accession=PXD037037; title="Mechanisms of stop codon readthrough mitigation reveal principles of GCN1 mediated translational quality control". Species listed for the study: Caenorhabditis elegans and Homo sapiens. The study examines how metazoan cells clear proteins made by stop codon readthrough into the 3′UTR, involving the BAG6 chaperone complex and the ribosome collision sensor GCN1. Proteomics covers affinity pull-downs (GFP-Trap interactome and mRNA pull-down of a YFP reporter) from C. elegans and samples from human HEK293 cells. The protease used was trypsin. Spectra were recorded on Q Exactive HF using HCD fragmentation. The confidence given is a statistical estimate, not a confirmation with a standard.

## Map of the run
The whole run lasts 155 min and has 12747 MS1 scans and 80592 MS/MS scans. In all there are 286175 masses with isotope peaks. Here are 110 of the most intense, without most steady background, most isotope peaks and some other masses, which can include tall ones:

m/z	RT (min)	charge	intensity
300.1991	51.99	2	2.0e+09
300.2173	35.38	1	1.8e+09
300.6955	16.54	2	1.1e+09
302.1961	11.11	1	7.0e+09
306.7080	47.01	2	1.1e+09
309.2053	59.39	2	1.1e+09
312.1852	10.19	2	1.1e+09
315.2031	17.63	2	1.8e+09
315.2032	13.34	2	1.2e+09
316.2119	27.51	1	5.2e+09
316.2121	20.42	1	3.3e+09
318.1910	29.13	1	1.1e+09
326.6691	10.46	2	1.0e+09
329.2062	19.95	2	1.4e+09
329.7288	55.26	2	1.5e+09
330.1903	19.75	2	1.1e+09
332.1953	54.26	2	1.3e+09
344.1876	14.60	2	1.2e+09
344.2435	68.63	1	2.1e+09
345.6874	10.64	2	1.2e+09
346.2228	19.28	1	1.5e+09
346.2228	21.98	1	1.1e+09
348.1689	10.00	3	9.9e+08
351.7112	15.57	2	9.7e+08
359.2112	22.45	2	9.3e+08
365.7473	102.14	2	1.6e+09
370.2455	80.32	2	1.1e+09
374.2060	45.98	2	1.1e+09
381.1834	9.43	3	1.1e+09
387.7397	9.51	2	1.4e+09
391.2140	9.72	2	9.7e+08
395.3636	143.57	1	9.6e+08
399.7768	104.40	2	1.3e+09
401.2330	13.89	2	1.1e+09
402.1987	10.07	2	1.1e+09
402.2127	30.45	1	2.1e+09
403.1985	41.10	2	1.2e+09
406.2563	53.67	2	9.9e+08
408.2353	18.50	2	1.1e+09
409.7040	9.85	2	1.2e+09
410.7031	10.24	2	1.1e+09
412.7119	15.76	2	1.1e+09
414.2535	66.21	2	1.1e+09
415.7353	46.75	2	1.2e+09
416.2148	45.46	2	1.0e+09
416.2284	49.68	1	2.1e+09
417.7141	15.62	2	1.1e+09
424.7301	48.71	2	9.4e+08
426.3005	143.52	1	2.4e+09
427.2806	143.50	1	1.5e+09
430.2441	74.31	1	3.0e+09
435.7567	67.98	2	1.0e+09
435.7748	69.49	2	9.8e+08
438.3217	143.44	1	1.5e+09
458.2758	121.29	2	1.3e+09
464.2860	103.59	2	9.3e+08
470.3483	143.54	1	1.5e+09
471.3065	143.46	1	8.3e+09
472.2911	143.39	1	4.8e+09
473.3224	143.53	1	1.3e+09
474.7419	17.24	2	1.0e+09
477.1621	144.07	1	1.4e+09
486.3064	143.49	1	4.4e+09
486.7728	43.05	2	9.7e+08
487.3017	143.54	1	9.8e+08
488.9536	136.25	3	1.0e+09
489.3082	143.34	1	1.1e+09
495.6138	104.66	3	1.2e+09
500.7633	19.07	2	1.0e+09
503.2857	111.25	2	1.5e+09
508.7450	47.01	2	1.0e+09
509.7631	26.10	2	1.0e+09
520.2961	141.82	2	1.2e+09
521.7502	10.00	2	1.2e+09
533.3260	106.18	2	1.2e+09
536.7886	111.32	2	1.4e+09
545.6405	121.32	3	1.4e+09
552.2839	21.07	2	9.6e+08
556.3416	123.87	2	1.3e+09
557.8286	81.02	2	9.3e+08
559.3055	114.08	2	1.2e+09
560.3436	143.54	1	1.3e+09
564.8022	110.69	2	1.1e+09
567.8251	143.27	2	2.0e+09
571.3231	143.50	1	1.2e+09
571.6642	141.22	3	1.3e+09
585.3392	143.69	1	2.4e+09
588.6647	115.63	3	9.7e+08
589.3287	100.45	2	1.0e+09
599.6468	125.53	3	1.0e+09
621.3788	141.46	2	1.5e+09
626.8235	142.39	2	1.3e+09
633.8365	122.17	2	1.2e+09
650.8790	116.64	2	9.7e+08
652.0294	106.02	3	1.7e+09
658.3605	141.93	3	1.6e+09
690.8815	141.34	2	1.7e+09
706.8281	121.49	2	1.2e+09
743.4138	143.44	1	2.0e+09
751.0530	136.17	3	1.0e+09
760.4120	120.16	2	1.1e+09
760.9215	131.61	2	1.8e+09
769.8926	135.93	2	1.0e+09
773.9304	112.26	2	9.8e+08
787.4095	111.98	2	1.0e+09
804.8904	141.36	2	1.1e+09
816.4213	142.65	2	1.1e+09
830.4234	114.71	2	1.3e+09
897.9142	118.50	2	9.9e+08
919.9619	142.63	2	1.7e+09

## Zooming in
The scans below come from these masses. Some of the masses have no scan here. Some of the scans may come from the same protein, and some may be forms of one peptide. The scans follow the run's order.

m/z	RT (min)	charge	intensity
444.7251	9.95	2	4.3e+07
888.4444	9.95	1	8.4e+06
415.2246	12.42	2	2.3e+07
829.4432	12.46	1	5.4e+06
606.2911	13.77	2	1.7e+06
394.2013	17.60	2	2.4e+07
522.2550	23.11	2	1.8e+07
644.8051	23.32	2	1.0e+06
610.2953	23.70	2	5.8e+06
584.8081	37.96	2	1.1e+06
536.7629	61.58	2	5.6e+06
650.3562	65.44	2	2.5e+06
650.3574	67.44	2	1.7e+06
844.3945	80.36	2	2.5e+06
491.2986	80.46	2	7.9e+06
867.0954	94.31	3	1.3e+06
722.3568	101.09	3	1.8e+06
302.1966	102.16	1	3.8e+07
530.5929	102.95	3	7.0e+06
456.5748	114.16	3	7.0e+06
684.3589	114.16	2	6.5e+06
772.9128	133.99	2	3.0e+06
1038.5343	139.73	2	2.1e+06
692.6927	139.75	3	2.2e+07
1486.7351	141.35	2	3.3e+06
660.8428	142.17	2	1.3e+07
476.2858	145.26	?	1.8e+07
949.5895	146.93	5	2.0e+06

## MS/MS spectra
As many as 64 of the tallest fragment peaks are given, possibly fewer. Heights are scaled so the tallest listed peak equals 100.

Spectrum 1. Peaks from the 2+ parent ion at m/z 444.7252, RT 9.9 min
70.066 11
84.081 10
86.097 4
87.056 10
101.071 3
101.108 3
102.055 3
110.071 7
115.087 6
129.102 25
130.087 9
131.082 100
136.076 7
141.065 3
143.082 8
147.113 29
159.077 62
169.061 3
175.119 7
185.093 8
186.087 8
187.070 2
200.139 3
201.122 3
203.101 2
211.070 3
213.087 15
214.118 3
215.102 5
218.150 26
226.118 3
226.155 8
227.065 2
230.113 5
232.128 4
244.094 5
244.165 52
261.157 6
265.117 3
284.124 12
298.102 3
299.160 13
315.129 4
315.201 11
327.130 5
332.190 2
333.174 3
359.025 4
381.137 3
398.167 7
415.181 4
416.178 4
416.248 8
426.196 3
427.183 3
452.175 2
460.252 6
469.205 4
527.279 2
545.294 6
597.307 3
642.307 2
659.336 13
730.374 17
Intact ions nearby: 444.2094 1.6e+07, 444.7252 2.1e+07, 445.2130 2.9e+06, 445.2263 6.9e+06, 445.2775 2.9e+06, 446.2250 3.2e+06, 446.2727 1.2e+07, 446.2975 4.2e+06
Putative peptide: SAANETAPK
Estimated confidence: 99%
From: Histone H1.5 (hil-5, O01833)
Ion assignments: imm. P 70.066 | imm. K-NH3 84.081 | imm. N 87.056 | imm. K 101.108 | imm. E 102.055 | internal-AA-CO 115.087 | y1-H2O 129.102 | y1-NH3 130.087 | a2 131.082 | b2-H2O 141.065 | internal-AA 143.082 | y1 147.113 | b2 159.077 | internal-AN 186.087 | y2-H2O 226.155 | b3 230.113 | internal-NE 244.094 | y2 244.165 | internal-ANE 315.129 | y3 315.201 | b4-NH3 327.130 | internal-ANET 416.178 | y4 416.248 | y5-H2O 527.279 | y5 545.294 | y6-NH3 642.307 | y6 659.336 | y7 730.374

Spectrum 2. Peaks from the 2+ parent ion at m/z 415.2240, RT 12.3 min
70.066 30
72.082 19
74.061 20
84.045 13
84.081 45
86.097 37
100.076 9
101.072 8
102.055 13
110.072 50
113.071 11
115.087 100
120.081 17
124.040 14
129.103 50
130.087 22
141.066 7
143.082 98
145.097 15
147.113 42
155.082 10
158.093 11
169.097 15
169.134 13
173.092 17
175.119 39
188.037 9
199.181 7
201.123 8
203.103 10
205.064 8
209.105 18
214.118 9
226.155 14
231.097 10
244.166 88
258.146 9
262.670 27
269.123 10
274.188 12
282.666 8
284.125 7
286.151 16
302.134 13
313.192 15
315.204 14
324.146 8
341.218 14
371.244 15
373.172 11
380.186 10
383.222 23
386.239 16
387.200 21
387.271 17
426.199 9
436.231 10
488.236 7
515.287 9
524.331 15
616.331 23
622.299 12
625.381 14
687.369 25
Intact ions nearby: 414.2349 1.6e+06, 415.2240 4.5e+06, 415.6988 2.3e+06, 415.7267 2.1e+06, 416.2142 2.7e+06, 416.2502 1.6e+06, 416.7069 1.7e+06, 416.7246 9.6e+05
Putative peptide: AAATEAAPK
Estimated confidence: 99%
From: Histone H1.5 (hil-5, O01833)
Ion assignments: imm. P 70.066 | imm. T 74.061 | imm. E-H2O 84.045 | imm. K-NH3 84.081 | imm. E 102.055 | a2 115.087 | y1-H2O 129.103 | y1-NH3 130.087 | b2 143.082 | y1 147.113 | b3 214.118 | y2-H2O 226.155 | y2 244.166 | y5²⁺ 258.146 | internal-ATE-H2O 284.125 | internal-ATE 302.134 | y3 315.204 | internal-AATE 373.172 | y4 386.239 | b5-H2O 426.199 | y5 515.287 | y6 616.331 | y7 687.369

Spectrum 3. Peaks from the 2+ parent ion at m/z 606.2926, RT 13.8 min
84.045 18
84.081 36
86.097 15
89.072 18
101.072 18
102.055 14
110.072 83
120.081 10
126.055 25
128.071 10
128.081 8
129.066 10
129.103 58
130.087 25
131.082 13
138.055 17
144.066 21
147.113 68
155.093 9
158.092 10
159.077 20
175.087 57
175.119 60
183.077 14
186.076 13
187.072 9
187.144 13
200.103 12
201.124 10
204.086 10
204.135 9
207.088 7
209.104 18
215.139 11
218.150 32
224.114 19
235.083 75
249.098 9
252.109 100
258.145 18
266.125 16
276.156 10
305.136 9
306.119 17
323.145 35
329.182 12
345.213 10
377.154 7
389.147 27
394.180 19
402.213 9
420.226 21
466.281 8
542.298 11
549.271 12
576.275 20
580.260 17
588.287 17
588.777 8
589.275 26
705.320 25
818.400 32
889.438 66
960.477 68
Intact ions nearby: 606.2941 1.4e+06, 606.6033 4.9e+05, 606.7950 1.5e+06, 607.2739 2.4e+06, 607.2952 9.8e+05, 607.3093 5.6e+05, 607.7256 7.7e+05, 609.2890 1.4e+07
Putative peptide: NHAAIEAQSDR
Estimated confidence: 99%
From: Ankyrin repeat and KH domain-containing protein mask-1 (mask-1, Q21920)
Ion assignments: imm. E-H2O 84.045 | imm. L/I 86.097 | imm. Q 101.072 | imm. E 102.055 | imm. H 110.072 | y1-NH3 158.092 | y1 175.119 | internal-AQ 200.103 | internal-HA 209.104 | a2 224.114 | b2-NH3 235.083 | b2 252.109 | b3-H2O 305.136 | b3-NH3 306.119 | b3 323.145 | b4-NH3 377.154 | b4 394.180 | y10²⁺ 549.271 | y5 576.275 | y6 705.320 | y7 818.400 | y8 889.438 | y9 960.477

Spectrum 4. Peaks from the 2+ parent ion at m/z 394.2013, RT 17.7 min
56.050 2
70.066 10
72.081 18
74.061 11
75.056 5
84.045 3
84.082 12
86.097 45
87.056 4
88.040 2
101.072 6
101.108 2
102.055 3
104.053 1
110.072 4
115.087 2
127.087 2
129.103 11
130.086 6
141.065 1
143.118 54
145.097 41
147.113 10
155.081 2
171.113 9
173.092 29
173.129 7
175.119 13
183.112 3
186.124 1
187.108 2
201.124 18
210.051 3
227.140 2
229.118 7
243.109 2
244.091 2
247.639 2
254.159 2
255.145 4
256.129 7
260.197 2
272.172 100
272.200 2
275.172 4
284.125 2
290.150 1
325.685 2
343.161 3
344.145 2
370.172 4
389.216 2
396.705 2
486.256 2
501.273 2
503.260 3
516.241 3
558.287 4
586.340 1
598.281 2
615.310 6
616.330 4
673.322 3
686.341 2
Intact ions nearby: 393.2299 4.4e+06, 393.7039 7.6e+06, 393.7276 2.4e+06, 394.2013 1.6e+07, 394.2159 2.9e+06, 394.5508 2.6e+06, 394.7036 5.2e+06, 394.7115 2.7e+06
Putative peptide: TAVEDPR
Estimated confidence: 95%
From: Dihydrolipoyllysine-residue succinyltransferase component of 2-oxoglutarate dehydrogenase complex, mitochondrial (dlst-1, O45148)
Ion assignments: imm. P 70.066 | imm. V 72.081 | a1 74.061 | imm. E-H2O 84.045 | imm. D 88.040 | imm. E 102.055 | internal-AV-CO 143.118 | a2 145.097 | b2-H2O 155.081 | internal-AV 171.113 | b2 173.092 | y1 175.119 | internal-VE-CO 201.124 | internal-VE 229.118 | y2-H2O 254.159 | y2-NH3 255.145 | y2 272.172 | internal-VED 344.145 | y3-NH3 370.172 | y4 516.241 | y5-NH3 598.281 | y5 615.310 | y6 686.341

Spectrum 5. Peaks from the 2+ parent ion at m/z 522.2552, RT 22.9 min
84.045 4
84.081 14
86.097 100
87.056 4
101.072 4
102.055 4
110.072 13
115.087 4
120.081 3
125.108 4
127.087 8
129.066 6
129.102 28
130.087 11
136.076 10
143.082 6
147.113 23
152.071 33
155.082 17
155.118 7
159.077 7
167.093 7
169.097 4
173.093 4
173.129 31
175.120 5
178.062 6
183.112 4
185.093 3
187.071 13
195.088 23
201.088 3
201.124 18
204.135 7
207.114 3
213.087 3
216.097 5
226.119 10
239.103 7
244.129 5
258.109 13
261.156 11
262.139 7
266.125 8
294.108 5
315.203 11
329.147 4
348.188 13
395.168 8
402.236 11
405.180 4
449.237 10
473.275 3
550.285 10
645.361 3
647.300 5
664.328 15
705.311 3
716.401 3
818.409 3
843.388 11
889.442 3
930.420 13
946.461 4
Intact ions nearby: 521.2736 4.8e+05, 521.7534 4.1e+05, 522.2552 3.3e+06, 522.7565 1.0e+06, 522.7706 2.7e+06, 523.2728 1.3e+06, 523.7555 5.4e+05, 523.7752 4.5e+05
Putative peptide: PGAGGGSSSAPAK
Estimated confidence: 90%
From: Dihydrolipoyllysine-residue succinyltransferase component of 2-oxoglutarate dehydrogenase complex, mitochondrial (dlst-1, O45148)
Ion assignments: imm. K-NH3 84.081 | a2 127.087 | y1-H2O 129.102 | y1-NH3 130.087 | y1 147.113 | b2 155.082 | y2-NH3 201.124 | b3 226.119 | y3 315.203 | y5 473.275 | y10 818.409 | y11 889.442 | y12 946.461

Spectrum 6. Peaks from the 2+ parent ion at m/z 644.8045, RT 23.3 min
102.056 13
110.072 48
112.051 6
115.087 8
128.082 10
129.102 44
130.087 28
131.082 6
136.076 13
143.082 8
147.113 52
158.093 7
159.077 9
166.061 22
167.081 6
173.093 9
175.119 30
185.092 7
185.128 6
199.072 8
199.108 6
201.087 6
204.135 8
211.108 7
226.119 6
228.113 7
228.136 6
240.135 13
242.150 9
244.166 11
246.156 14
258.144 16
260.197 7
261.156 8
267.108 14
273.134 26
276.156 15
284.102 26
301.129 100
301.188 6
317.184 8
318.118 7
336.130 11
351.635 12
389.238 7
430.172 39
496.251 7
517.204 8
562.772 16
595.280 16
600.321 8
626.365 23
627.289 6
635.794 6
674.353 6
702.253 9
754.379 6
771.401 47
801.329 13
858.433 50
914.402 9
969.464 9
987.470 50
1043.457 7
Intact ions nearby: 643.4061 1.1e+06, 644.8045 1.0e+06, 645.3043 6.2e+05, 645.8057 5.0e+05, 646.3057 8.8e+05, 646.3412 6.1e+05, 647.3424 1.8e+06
Putative peptide: YHESPPTTEAR as its M+1 isotope
Estimated confidence: 99%
From: PUM-HD domain-containing protein (puf-11, Q8IU00)
Ion assignments: imm. E 102.056 | imm. H 110.072 | imm. Y 136.076 | y1-NH3 158.093 | internal-SP-H2O 167.081 | internal-EA-CO 173.093 | y1 175.119 | internal-SP 185.092 | internal-PT 199.108 | internal-EA 201.087 | y2 246.156 | internal-HE 267.108 | a2 273.134 | b2 301.129 | b3 430.172 | b4 517.204 | y10²⁺ 562.772 | parent-NH3²⁺ 635.794 | y6 674.353 | y7-NH3 754.379 | y7 771.401 | y8 858.433 | y9-H2O 969.464 | y9 987.470

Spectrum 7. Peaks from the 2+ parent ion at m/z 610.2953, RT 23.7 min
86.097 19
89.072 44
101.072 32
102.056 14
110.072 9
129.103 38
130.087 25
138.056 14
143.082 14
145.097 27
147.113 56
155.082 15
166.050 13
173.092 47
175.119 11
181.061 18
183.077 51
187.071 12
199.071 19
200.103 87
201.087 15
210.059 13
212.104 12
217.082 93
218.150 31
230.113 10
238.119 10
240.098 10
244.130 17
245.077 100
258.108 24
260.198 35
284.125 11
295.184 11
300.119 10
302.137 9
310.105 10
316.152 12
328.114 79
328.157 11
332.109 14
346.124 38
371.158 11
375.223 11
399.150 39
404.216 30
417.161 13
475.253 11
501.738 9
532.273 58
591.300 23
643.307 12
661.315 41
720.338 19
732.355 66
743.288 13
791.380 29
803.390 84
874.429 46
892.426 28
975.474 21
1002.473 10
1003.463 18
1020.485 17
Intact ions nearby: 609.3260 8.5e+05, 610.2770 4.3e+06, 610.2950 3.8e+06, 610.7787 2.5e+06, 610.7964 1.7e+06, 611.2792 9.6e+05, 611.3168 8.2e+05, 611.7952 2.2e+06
Putative peptide: AQQTAETDDIK
Estimated confidence: 99%
From: Ankyrin repeat and KH domain-containing protein mask-1 (mask-1, Q21920)
Ion assignments: imm. L/I 86.097 | imm. Q 101.072 | imm. E 102.056 | y1-H2O 129.103 | y1-NH3 130.087 | y1 147.113 | b2-NH3 183.077 | b2 200.103 | y2 260.198 | internal-TAE-H2O 284.125 | internal-TAE 302.137 | b3 328.157 | internal-TDD 332.109 | y3 375.223 | y9-H2O²⁺ 501.738 | y5 591.300 | y6 720.338 | y7 791.380 | y8 892.426 | y9-H2O 1002.473 | y9-NH3 1003.463 | y9 1020.485
Apparently also in the isolation window: DETAAAEGAGEAK (2+, m/z 610.28): y2 218.150 | b2 245.077 | b3 346.124 | y4 404.216 | b4 417.161 | y5 475.253 | y6 532.273 | y7 661.315 | y8 732.355 | y9 803.390 | y10 874.429 | y11 975.474

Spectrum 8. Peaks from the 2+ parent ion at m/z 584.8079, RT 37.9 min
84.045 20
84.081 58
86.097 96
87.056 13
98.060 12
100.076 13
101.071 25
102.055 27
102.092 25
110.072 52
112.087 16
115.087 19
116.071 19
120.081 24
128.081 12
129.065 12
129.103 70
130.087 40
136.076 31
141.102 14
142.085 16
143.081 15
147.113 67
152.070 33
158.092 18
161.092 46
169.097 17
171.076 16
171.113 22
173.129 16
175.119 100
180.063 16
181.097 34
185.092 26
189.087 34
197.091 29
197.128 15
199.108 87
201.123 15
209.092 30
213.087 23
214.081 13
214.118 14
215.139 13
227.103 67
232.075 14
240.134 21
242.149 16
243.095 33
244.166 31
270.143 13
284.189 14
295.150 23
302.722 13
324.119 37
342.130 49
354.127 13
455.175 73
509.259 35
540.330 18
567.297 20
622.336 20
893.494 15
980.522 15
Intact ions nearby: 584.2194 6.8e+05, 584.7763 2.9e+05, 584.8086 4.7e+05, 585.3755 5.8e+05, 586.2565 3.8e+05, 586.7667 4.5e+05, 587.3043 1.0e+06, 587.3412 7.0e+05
Putative peptide: TSSGTLISTSSK
Estimated confidence: 90%
From: Ankyrin repeat and KH domain-containing protein mask-1 (mask-1, Q21920)
Ion assignments: imm. K-NH3 84.081 | imm. L/I 86.097 | y1-H2O 129.103 | y1-NH3 130.087 | y1 147.113 | a2 161.092 | b2-H2O 171.076 | b2 189.087 | y5 509.259 | y6 622.336 | y9 893.494 | y10 980.522

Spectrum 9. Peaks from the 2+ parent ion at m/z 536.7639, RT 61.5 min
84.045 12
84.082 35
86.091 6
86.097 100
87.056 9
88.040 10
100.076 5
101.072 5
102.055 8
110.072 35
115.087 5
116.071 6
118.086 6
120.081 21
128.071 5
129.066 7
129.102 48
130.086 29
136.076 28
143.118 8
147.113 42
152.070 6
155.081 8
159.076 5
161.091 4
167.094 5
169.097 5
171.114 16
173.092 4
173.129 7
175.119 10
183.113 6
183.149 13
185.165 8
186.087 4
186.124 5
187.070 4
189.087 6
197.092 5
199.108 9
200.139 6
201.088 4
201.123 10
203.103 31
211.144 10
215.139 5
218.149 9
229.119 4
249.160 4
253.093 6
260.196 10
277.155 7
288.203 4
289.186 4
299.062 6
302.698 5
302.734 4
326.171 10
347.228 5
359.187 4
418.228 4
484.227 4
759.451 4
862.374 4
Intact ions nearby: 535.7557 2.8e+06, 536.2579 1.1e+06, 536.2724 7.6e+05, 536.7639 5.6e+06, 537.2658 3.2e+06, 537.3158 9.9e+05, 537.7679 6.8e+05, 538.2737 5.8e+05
Putative peptide: no peptide assigned

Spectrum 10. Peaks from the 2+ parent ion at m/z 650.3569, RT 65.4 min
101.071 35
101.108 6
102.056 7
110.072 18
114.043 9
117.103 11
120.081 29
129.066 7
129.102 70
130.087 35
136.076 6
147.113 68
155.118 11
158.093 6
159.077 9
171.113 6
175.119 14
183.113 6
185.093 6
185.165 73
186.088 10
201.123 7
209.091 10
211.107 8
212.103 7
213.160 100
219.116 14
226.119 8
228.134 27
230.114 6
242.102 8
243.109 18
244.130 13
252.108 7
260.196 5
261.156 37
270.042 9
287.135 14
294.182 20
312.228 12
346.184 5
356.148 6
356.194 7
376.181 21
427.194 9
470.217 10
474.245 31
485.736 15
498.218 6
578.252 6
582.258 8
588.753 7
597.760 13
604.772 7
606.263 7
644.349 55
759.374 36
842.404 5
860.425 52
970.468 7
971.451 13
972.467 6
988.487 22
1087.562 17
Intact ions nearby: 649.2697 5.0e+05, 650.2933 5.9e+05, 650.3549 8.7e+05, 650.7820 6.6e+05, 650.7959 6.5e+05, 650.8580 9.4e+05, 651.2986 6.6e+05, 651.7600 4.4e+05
Putative peptide: VLVQTN[Deamidated]GIGANGR
Estimated confidence: 99%
From: Histone H1.5 (hil-5, O01833)
Ion assignments: imm. Q 101.071 | internal-GA 129.066 | y1-NH3 158.093 | internal-GI 171.113 | y1 175.119 | a2 185.165 | internal-AN 186.088 | internal-QT-H2O 212.103 | b2 213.160 | internal-VQ 228.134 | internal-QT 230.114 | internal-GAN 243.109 | b3 312.228 | y3 346.184 | internal-IGAN 356.194 | y5 474.245 | y10-H2O²⁺ 485.736 | y7 644.349 | y8 759.374 | y9-H2O 842.404 | y9 860.425 | y10-H2O 970.468 | y10-NH3 971.451 | y10 988.487 | y11 1087.562

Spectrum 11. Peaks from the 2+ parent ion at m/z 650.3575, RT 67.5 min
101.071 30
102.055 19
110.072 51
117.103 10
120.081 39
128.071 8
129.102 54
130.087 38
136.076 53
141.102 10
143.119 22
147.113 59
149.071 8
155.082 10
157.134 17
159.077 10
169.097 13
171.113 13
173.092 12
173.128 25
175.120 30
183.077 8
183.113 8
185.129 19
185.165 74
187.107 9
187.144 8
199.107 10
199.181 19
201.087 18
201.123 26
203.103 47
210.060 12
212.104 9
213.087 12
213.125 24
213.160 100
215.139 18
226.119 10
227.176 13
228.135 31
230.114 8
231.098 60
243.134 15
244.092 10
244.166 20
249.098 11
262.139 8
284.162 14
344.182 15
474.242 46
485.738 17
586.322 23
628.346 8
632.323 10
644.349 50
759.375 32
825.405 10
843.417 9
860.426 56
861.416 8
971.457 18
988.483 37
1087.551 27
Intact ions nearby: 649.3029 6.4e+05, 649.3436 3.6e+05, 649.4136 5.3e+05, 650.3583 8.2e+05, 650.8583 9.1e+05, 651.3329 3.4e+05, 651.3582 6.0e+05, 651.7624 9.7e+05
Same precursor as scan 10, but 2 min later. Recurring here: that scan's b2, y1, y5, y7, y8, y9, y10 and y11.
Putative peptide: VLVQTN[Deamidated]GIGANGR
Estimated confidence: 99%
From: Histone H1.5 (hil-5, O01833)
Ion assignments: imm. Q 101.071 | y1 175.120 | a2 185.165 | b2 213.160 | internal-GIG 228.135 | y5 474.242 | y10-H2O²⁺ 485.738 | y7 644.349 | y8 759.375 | y9 860.426 | y10-NH3 971.457 | y10 988.483 | y11 1087.551

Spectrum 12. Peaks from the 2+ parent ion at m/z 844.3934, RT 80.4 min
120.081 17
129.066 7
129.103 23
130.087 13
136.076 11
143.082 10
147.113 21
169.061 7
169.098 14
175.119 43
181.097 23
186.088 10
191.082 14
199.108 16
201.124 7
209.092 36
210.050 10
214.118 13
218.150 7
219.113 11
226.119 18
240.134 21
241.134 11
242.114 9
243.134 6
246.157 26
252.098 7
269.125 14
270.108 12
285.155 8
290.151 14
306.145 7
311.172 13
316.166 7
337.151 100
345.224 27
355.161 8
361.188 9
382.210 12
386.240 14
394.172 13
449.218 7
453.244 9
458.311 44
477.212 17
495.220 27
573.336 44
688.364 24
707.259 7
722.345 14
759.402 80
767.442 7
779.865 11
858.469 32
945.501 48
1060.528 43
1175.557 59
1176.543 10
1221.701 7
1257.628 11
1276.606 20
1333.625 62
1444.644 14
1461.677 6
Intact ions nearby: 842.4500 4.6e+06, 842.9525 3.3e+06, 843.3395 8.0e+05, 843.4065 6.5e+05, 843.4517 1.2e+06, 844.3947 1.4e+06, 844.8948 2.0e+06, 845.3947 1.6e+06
Putative peptide: EPQGTDDSVADDIVAR
Estimated confidence: 99%
From: Probable serine--tRNA ligase, cytoplasmic (sars-1, Q18678)
Ion assignments: y1 175.119 | internal-QG 186.088 | a2 199.108 | b2-H2O 209.092 | internal-PQ 226.119 | y2 246.157 | b3-H2O 337.151 | y3 345.224 | b3 355.161 | b4-H2O 394.172 | y4 458.311 | b5-H2O 495.220 | y5 573.336 | y6 688.364 | y14-H2O²⁺ 722.345 | y7 759.402 | y15²⁺ 779.865 | y8 858.469 | y9 945.501 | y10 1060.528 | y11 1175.557 | y12 1276.606 | y13 1333.625 | y14-NH3 1444.644 | y14 1461.677

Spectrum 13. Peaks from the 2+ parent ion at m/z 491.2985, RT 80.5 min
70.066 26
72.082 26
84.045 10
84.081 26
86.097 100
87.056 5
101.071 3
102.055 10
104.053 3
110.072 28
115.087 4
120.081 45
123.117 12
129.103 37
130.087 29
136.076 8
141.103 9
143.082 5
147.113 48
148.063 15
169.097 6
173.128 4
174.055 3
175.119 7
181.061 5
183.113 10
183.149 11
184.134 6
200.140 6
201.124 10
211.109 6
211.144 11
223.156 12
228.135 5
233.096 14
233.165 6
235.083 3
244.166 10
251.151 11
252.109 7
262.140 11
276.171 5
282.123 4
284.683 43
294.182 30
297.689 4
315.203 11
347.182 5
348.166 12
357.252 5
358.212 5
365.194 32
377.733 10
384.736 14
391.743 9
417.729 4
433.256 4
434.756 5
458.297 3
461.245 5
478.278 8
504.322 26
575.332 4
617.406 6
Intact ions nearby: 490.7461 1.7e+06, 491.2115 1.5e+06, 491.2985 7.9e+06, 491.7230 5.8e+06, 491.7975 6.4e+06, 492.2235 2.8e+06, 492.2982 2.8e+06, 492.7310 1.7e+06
Putative peptide: LNHIPIFK
Estimated confidence: 99%
From: Phosphoenolpyruvate carboxykinase [GTP] (pck-1, O44906)
Ion assignments: imm. P 70.066 | imm. K-NH3 84.081 | imm. L/I 86.097 | imm. N 87.056 | imm. H 110.072 | imm. F 120.081 | y1-H2O 129.103 | y1-NH3 130.087 | y1 147.113 | internal-IP-CO 183.149 | a2 200.140 | b2-NH3 211.109 | internal-IP 211.144 | internal-HI-CO 223.156 | b2 228.135 | internal-HI 251.151 | internal-NH 252.109 | y2-H2O 276.171 | y2 294.182 | b3-H2O 347.182 | b3-NH3 348.166 | internal-PIF 358.212 | b3 365.194 | y6²⁺ 377.733 | y7²⁺ 434.756 | b4 478.278 | y4 504.322 | b5 575.332 | y5 617.406

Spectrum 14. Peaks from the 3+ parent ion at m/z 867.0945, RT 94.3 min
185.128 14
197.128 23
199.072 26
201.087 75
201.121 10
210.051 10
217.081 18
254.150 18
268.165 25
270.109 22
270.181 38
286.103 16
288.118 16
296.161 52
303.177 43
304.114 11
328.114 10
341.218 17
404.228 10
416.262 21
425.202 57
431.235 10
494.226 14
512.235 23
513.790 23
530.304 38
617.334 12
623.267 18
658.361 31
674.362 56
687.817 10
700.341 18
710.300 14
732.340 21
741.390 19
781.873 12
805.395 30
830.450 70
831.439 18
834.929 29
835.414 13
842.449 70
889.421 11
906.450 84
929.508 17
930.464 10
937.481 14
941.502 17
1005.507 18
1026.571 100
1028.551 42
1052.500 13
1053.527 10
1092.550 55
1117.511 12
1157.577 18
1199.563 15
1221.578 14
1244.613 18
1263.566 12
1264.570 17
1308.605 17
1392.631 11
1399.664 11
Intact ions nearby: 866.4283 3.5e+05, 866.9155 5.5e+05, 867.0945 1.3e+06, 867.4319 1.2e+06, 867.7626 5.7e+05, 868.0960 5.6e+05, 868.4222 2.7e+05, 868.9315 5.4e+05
Putative peptide: ALEGTAVENSEDTAGQPVGVGSVAAGGR
Estimated confidence: 90%
From: Histidine--tRNA ligase (hars-1, P34183)
Ion assignments: b2 185.128 | internal-PVG 254.150 | internal-EGT-H2O 270.109 | internal-EGT 288.118 | b3-H2O 296.161 | y5 431.235 | y12²⁺ 513.790 | y6 530.304 | y7 617.334 | y8 674.362 | y18-H2O²⁺ 805.395 | y10 830.450 | y11 929.508 | y12 1026.571 | y26-NH3²⁺ 1199.563

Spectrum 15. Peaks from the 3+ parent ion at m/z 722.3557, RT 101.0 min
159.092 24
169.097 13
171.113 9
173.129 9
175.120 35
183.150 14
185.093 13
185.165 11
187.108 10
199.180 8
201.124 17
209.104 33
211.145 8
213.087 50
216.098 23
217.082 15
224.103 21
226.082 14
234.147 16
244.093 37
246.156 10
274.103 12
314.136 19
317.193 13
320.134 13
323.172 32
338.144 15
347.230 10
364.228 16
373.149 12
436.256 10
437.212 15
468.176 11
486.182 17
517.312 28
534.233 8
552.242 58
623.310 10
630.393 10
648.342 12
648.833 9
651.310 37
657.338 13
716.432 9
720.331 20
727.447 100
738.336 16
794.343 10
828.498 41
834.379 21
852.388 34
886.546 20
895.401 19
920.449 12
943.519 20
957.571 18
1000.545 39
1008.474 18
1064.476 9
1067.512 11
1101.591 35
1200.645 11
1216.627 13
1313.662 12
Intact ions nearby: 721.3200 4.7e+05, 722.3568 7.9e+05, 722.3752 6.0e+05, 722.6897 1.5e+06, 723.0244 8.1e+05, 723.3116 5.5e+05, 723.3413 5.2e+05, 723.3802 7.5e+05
Putative peptide: HAEVDVSNPDTGDTPLSLAAR
Estimated confidence: 99%
From: Ankyrin repeat and KH domain-containing protein mask-1 (mask-1, Q21920)
Ion assignments: internal-VS-H2O 169.097 | internal-LS-CO 173.129 | y1 175.120 | internal-PL-CO 183.150 | internal-PD-CO 185.093 | internal-VS 187.108 | internal-LS 201.124 | b2 209.104 | internal-PL 211.145 | internal-PD 213.087 | internal-DT 217.082 | y2 246.156 | internal-DTG 274.103 | internal-PDT 314.136 | y3 317.193 | b3-H2O 320.134 | b3 338.144 | y7²⁺ 364.228 | b4 437.212 | internal-PDTGD 486.182 | y5 517.312 | b5-H2O 534.233 | b5 552.242 | y6 630.393 | y13-H2O²⁺ 648.342 | y13-NH3²⁺ 648.833 | b6 651.310 | y13²⁺ 657.338 | b7-H2O 720.331 | y7 727.447 | b7 738.336 | y8 828.498 | b8-H2O 834.379 | b8 852.388 | y9 943.519 | y10 1000.545 | b10 1064.476 | y11 1101.591 | y12 1216.627 | y13 1313.662

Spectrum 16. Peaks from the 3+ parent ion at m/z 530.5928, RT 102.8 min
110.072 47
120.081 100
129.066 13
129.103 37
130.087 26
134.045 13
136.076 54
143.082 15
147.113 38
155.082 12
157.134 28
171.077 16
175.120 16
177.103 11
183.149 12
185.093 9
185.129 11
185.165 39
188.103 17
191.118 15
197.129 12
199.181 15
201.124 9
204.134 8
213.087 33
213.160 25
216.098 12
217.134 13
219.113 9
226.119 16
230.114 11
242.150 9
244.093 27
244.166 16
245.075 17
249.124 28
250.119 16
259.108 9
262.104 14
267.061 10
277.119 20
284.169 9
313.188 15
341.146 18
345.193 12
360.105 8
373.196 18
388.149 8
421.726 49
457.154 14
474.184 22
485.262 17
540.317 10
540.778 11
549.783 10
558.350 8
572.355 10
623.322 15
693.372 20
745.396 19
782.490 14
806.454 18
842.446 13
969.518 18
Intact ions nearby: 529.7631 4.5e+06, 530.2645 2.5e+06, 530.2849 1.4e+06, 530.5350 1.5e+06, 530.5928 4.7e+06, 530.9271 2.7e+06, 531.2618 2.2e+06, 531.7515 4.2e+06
Putative peptide: NTEFEYLQRFDK
Estimated confidence: 99%
From: NADH dehydrogenase [ubiquinone] 1 alpha subcomplex subunit 7 (ndua-7, O02267)
Ion assignments: imm. F 120.081 | y1-H2O 129.103 | y1-NH3 130.087 | imm. Y 136.076 | y1 147.113 | a2 188.103 | b2 216.098 | y7²⁺ 485.262 | y8-H2O²⁺ 540.778 | y8²⁺ 549.783 | y9²⁺ 623.322 | y5 693.372 | y6 806.454 | y7 969.518

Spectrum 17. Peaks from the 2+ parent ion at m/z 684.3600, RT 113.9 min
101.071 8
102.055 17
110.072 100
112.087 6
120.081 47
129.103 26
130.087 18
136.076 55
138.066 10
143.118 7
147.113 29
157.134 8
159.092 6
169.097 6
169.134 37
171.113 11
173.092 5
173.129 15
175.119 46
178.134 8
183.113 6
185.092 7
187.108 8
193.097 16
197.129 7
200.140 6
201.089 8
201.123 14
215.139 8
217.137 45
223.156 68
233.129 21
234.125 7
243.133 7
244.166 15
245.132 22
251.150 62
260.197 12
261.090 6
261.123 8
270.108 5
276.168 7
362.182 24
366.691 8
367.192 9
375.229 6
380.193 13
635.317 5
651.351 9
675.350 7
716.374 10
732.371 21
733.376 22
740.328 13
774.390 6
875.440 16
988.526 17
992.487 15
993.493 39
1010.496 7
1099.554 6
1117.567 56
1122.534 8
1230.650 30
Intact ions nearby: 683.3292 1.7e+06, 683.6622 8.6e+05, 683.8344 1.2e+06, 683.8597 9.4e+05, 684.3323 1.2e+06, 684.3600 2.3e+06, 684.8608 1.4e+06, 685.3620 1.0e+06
Putative peptide: HLEITNWLGER
Estimated confidence: 99%
From: Phosphoenolpyruvate carboxykinase [GTP] (pck-1, O44906)
Ion assignments: imm. E 102.055 | imm. H 110.072 | imm. R-NH3 112.087 | imm. W 159.092 | y1 175.119 | a2 223.156 | b2 251.150 | b3-H2O 362.182 | b3 380.193 | parent-H2O²⁺ 675.350 | y6 774.390 | y7 875.440 | y8 988.526 | y9-H2O 1099.554 | y9 1117.567 | y10 1230.650

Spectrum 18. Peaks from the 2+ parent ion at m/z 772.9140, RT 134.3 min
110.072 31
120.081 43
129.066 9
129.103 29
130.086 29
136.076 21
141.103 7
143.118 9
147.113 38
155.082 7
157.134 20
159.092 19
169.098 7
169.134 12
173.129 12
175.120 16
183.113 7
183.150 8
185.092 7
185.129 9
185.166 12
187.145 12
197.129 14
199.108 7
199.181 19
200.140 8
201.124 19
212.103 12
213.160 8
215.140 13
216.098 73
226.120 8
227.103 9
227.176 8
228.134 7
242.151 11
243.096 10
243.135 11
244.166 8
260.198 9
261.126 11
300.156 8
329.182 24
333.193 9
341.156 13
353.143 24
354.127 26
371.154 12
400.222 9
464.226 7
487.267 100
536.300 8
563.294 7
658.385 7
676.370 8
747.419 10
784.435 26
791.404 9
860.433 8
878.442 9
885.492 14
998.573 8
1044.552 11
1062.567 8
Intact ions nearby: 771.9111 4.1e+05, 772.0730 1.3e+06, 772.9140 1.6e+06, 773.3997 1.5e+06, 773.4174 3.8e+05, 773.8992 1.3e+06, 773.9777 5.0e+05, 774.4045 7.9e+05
Putative peptide: TNLAM[Oxidation]LTPTVPGWK
Estimated confidence: 99%
From: Phosphoenolpyruvate carboxykinase [GTP] (pck-1, O44906)
Ion assignments: y1-H2O 129.103 | y1-NH3 130.086 | y1 147.113 | imm. W 159.092 | b2 216.098 | internal-TPT 300.156 | b3 329.182 | y2 333.193 | b4 400.222 | y4 487.267 | y7 784.435 | y8 885.492 | y9 998.573

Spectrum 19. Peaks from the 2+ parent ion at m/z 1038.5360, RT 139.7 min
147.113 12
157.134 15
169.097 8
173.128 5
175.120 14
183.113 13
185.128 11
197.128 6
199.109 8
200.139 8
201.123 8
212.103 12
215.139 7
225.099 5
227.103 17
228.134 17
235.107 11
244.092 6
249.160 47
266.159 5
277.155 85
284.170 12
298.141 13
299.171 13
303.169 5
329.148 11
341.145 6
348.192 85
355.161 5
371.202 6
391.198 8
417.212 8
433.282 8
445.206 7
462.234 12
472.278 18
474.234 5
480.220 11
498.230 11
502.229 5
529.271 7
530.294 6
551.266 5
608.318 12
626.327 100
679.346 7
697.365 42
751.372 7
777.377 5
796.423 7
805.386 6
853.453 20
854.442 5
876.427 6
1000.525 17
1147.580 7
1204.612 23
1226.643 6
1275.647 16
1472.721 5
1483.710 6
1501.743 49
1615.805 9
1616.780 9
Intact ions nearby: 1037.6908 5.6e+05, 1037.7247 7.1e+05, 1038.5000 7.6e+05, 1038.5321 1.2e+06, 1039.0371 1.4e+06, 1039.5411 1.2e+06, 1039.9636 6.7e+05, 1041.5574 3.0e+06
Putative peptide: LYAINPEAGFFGVAPGTSHK
Estimated confidence: 99%
From: Phosphoenolpyruvate carboxykinase [GTP] (pck-1, O44906)
Ion assignments: y1 147.113 | internal-AI-CO 157.134 | internal-AP 169.097 | internal-AI 185.128 | internal-PE-CO 199.109 | internal-IN-CO 200.139 | internal-NP 212.103 | internal-SH 225.099 | internal-PE 227.103 | internal-IN 228.134 | internal-YA 235.107 | a2 249.160 | y2-H2O 266.159 | b2 277.155 | y2 284.170 | internal-PEA 298.141 | internal-AIN 299.171 | internal-NPE 341.145 | b3 348.192 | internal-PEAG 355.161 | y3 371.202 | internal-YAIN 462.234 | internal-PGTSH 480.220 | internal-PEAGF 502.229 | y5 529.271 | y6-H2O 608.318 | y6 626.327 | y7-H2O 679.346 | y7 697.365 | y15²⁺ 751.372 | y8 796.423 | y9 853.453 | b8-H2O 854.442 | y10 1000.525 | y11 1147.580 | y12 1204.612 | y13 1275.647 | y15-H2O 1483.710 | y15 1501.743 | y16 1615.805

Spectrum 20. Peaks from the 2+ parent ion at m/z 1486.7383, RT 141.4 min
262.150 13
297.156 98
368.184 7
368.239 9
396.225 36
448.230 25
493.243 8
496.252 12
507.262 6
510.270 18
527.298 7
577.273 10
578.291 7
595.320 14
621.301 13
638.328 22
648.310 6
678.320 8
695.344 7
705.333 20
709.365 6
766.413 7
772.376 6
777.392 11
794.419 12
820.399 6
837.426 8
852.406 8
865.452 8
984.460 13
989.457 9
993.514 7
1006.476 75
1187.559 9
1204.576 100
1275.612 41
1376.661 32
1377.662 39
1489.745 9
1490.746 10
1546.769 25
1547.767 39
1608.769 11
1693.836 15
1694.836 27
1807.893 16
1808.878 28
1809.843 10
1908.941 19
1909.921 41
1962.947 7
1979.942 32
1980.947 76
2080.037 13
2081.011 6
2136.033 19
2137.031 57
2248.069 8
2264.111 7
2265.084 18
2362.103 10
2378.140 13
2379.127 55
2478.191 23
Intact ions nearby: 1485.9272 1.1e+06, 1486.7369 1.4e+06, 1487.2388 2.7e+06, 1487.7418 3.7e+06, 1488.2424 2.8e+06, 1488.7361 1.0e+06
Putative peptide: AQPAQVNQGVATNFGLTAPTPGFGAEWSR
Estimated confidence: 99%
From: NADH dehydrogenase [ubiquinone] 1 alpha subcomplex subunit 7 (ndua-7, O02267)
Ion assignments: y2 262.150 | b3 297.156 | internal-PAQV 396.225 | y3 448.230 | b5 496.252 | internal-PAQVN 510.270 | y4 577.273 | b6-NH3 578.291 | b6 595.320 | internal-PAQVNQ 638.328 | y5 648.310 | y6 705.333 | b7 709.365 | b8-NH3 820.399 | b8 837.426 | y7 852.406 | y9-NH3 989.457 | b10 993.514 | y9 1006.476 | y11-NH3 1187.559 | y11 1204.576 | y12 1275.612 | y13 1376.661 | y13 13C 1377.662 | y14 1489.745 | y14 13C 1490.746 | y15 1546.769 | y15 13C 1547.767 | y16 1693.836 | y16 13C 1694.836 | y17 1807.893 | y18 1908.941 | y19-NH3 1962.947 | y22 2264.111 | y23 2378.140

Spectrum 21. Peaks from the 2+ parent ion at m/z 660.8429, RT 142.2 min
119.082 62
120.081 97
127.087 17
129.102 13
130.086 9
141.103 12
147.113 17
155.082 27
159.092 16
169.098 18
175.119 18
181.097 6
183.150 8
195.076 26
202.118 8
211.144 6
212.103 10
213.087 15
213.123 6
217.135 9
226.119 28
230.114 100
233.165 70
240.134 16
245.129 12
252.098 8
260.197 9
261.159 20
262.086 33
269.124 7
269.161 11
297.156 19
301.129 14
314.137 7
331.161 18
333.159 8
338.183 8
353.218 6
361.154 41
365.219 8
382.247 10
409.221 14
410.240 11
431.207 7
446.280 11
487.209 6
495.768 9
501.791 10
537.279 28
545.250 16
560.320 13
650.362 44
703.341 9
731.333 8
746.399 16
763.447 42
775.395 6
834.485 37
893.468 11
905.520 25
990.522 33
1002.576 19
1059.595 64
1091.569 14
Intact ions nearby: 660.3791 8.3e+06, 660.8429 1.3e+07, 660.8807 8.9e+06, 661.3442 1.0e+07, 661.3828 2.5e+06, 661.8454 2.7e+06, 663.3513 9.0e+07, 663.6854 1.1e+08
Putative peptide: TQTPFWNWLK
Estimated confidence: 99%
From: NADH dehydrogenase [ubiquinone] 1 alpha subcomplex subunit 7 (ndua-7, O02267)
Ion assignments: imm. F 120.081 | y1-H2O 129.102 | y1-NH3 130.086 | y1 147.113 | imm. W 159.092 | a2 202.118 | b2-H2O 212.103 | b2-NH3 213.087 | b2 230.114 | y2 260.197 | b3-NH3 314.137 | b3 331.161 | internal-PFW 431.207 | y3 446.280 | internal-WNW 487.209 | y7²⁺ 495.768 | y8-H2O²⁺ 537.279 | internal-PFWN 545.250 | y4 560.320 | internal-PFWNW 731.333 | y5 746.399 | y6 893.468 | y7 990.522 | y8 1091.569

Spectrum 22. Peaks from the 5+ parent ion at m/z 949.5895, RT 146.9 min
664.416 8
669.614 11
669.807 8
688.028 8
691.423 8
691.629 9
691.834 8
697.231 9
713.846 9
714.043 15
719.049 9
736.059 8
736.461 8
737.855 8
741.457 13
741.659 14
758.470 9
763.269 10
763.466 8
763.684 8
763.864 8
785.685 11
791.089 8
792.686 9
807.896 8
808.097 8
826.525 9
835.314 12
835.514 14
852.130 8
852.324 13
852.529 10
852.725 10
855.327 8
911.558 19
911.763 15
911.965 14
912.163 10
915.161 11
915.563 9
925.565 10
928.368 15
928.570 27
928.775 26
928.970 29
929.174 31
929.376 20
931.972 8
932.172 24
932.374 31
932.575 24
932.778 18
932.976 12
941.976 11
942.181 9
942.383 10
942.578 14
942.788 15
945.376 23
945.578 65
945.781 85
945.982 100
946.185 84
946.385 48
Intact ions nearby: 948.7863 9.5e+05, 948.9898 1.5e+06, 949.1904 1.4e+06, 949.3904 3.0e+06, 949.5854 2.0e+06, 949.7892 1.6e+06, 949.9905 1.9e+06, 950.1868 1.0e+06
Putative peptide: none found

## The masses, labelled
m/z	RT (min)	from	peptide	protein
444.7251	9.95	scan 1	SAANETAPK	hil-5
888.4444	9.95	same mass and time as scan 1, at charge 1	SAANETAPK	hil-5
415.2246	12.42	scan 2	AAATEAAPK	hil-5
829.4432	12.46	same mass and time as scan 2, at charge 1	AAATEAAPK	hil-5
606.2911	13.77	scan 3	NHAAIEAQSDR	mask-1
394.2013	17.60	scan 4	TAVEDPR	dlst-1
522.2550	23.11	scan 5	PGAGGGSSSAPAK	dlst-1
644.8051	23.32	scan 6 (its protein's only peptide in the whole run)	YHESPPTTEAR as its M+1 isotope	puf-11 (rests on one peptide)
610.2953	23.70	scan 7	AQQTAETDDIK	mask-1
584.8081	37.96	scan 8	TSSGTLISTSSK	mask-1
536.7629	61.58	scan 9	not assigned	-
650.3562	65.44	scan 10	VLVQTN[Deamidated]GIGANGR	hil-5
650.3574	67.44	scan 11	VLVQTN[Deamidated]GIGANGR	hil-5
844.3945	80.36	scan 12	EPQGTDDSVADDIVAR	sars-1
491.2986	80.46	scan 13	LNHIPIFK	pck-1
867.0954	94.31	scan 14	ALEGTAVENSEDTAGQPVGVGSVAAGGR	hars-1
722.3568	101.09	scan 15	HAEVDVSNPDTGDTPLSLAAR	mask-1
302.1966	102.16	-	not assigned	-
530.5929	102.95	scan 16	NTEFEYLQRFDK	ndua-7
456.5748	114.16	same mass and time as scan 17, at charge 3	HLEITNWLGER	pck-1
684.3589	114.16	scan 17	HLEITNWLGER	pck-1
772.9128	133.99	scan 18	TNLAM[Oxidation]LTPTVPGWK	pck-1
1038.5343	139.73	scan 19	LYAINPEAGFFGVAPGTSHK	pck-1
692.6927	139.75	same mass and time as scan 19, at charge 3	LYAINPEAGFFGVAPGTSHK	pck-1
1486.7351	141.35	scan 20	AQPAQVNQGVATNFGLTAPTPGFGAEWSR	ndua-7
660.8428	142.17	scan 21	TQTPFWNWLK	ndua-7
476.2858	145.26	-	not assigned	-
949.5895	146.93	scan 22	not assigned	-

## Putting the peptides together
- Scans 1, 2, 10 and 11: 3 peptides of Histone H1.5 (hil-5, O01833). These scans cover residues 96-108, 183-191 and 193-201 of its 225 residues.
- Scans 3, 7, 8 and 15: 4 peptides of Ankyrin repeat and KH domain-containing protein mask-1 (mask-1, Q21920). These scans cover residues 497-517, 1180-1191, 1290-1300 and 1573-1583 of its 2620 residues.
- Scans 4 and 5: 2 peptides of Dihydrolipoyllysine-residue succinyltransferase component of 2-oxoglutarate dehydrogenase complex, mitochondrial (dlst-1, O45148). These scans cover residues 138-150 and 451-457 of its 463 residues.
- Scans 13, 17, 18 and 19: 4 peptides of Phosphoenolpyruvate carboxykinase [GTP] (pck-1, O44906). These scans cover residues 27-34, 309-322, 341-360 and 408-418 of its 651 residues.
- Scans 16, 20 and 21: 3 peptides of NADH dehydrogenase [ubiquinone] 1 alpha subcomplex subunit 7 (ndua-7, O02267). These scans cover residues 15-24, 112-140 and 152-163 of its 168 residues.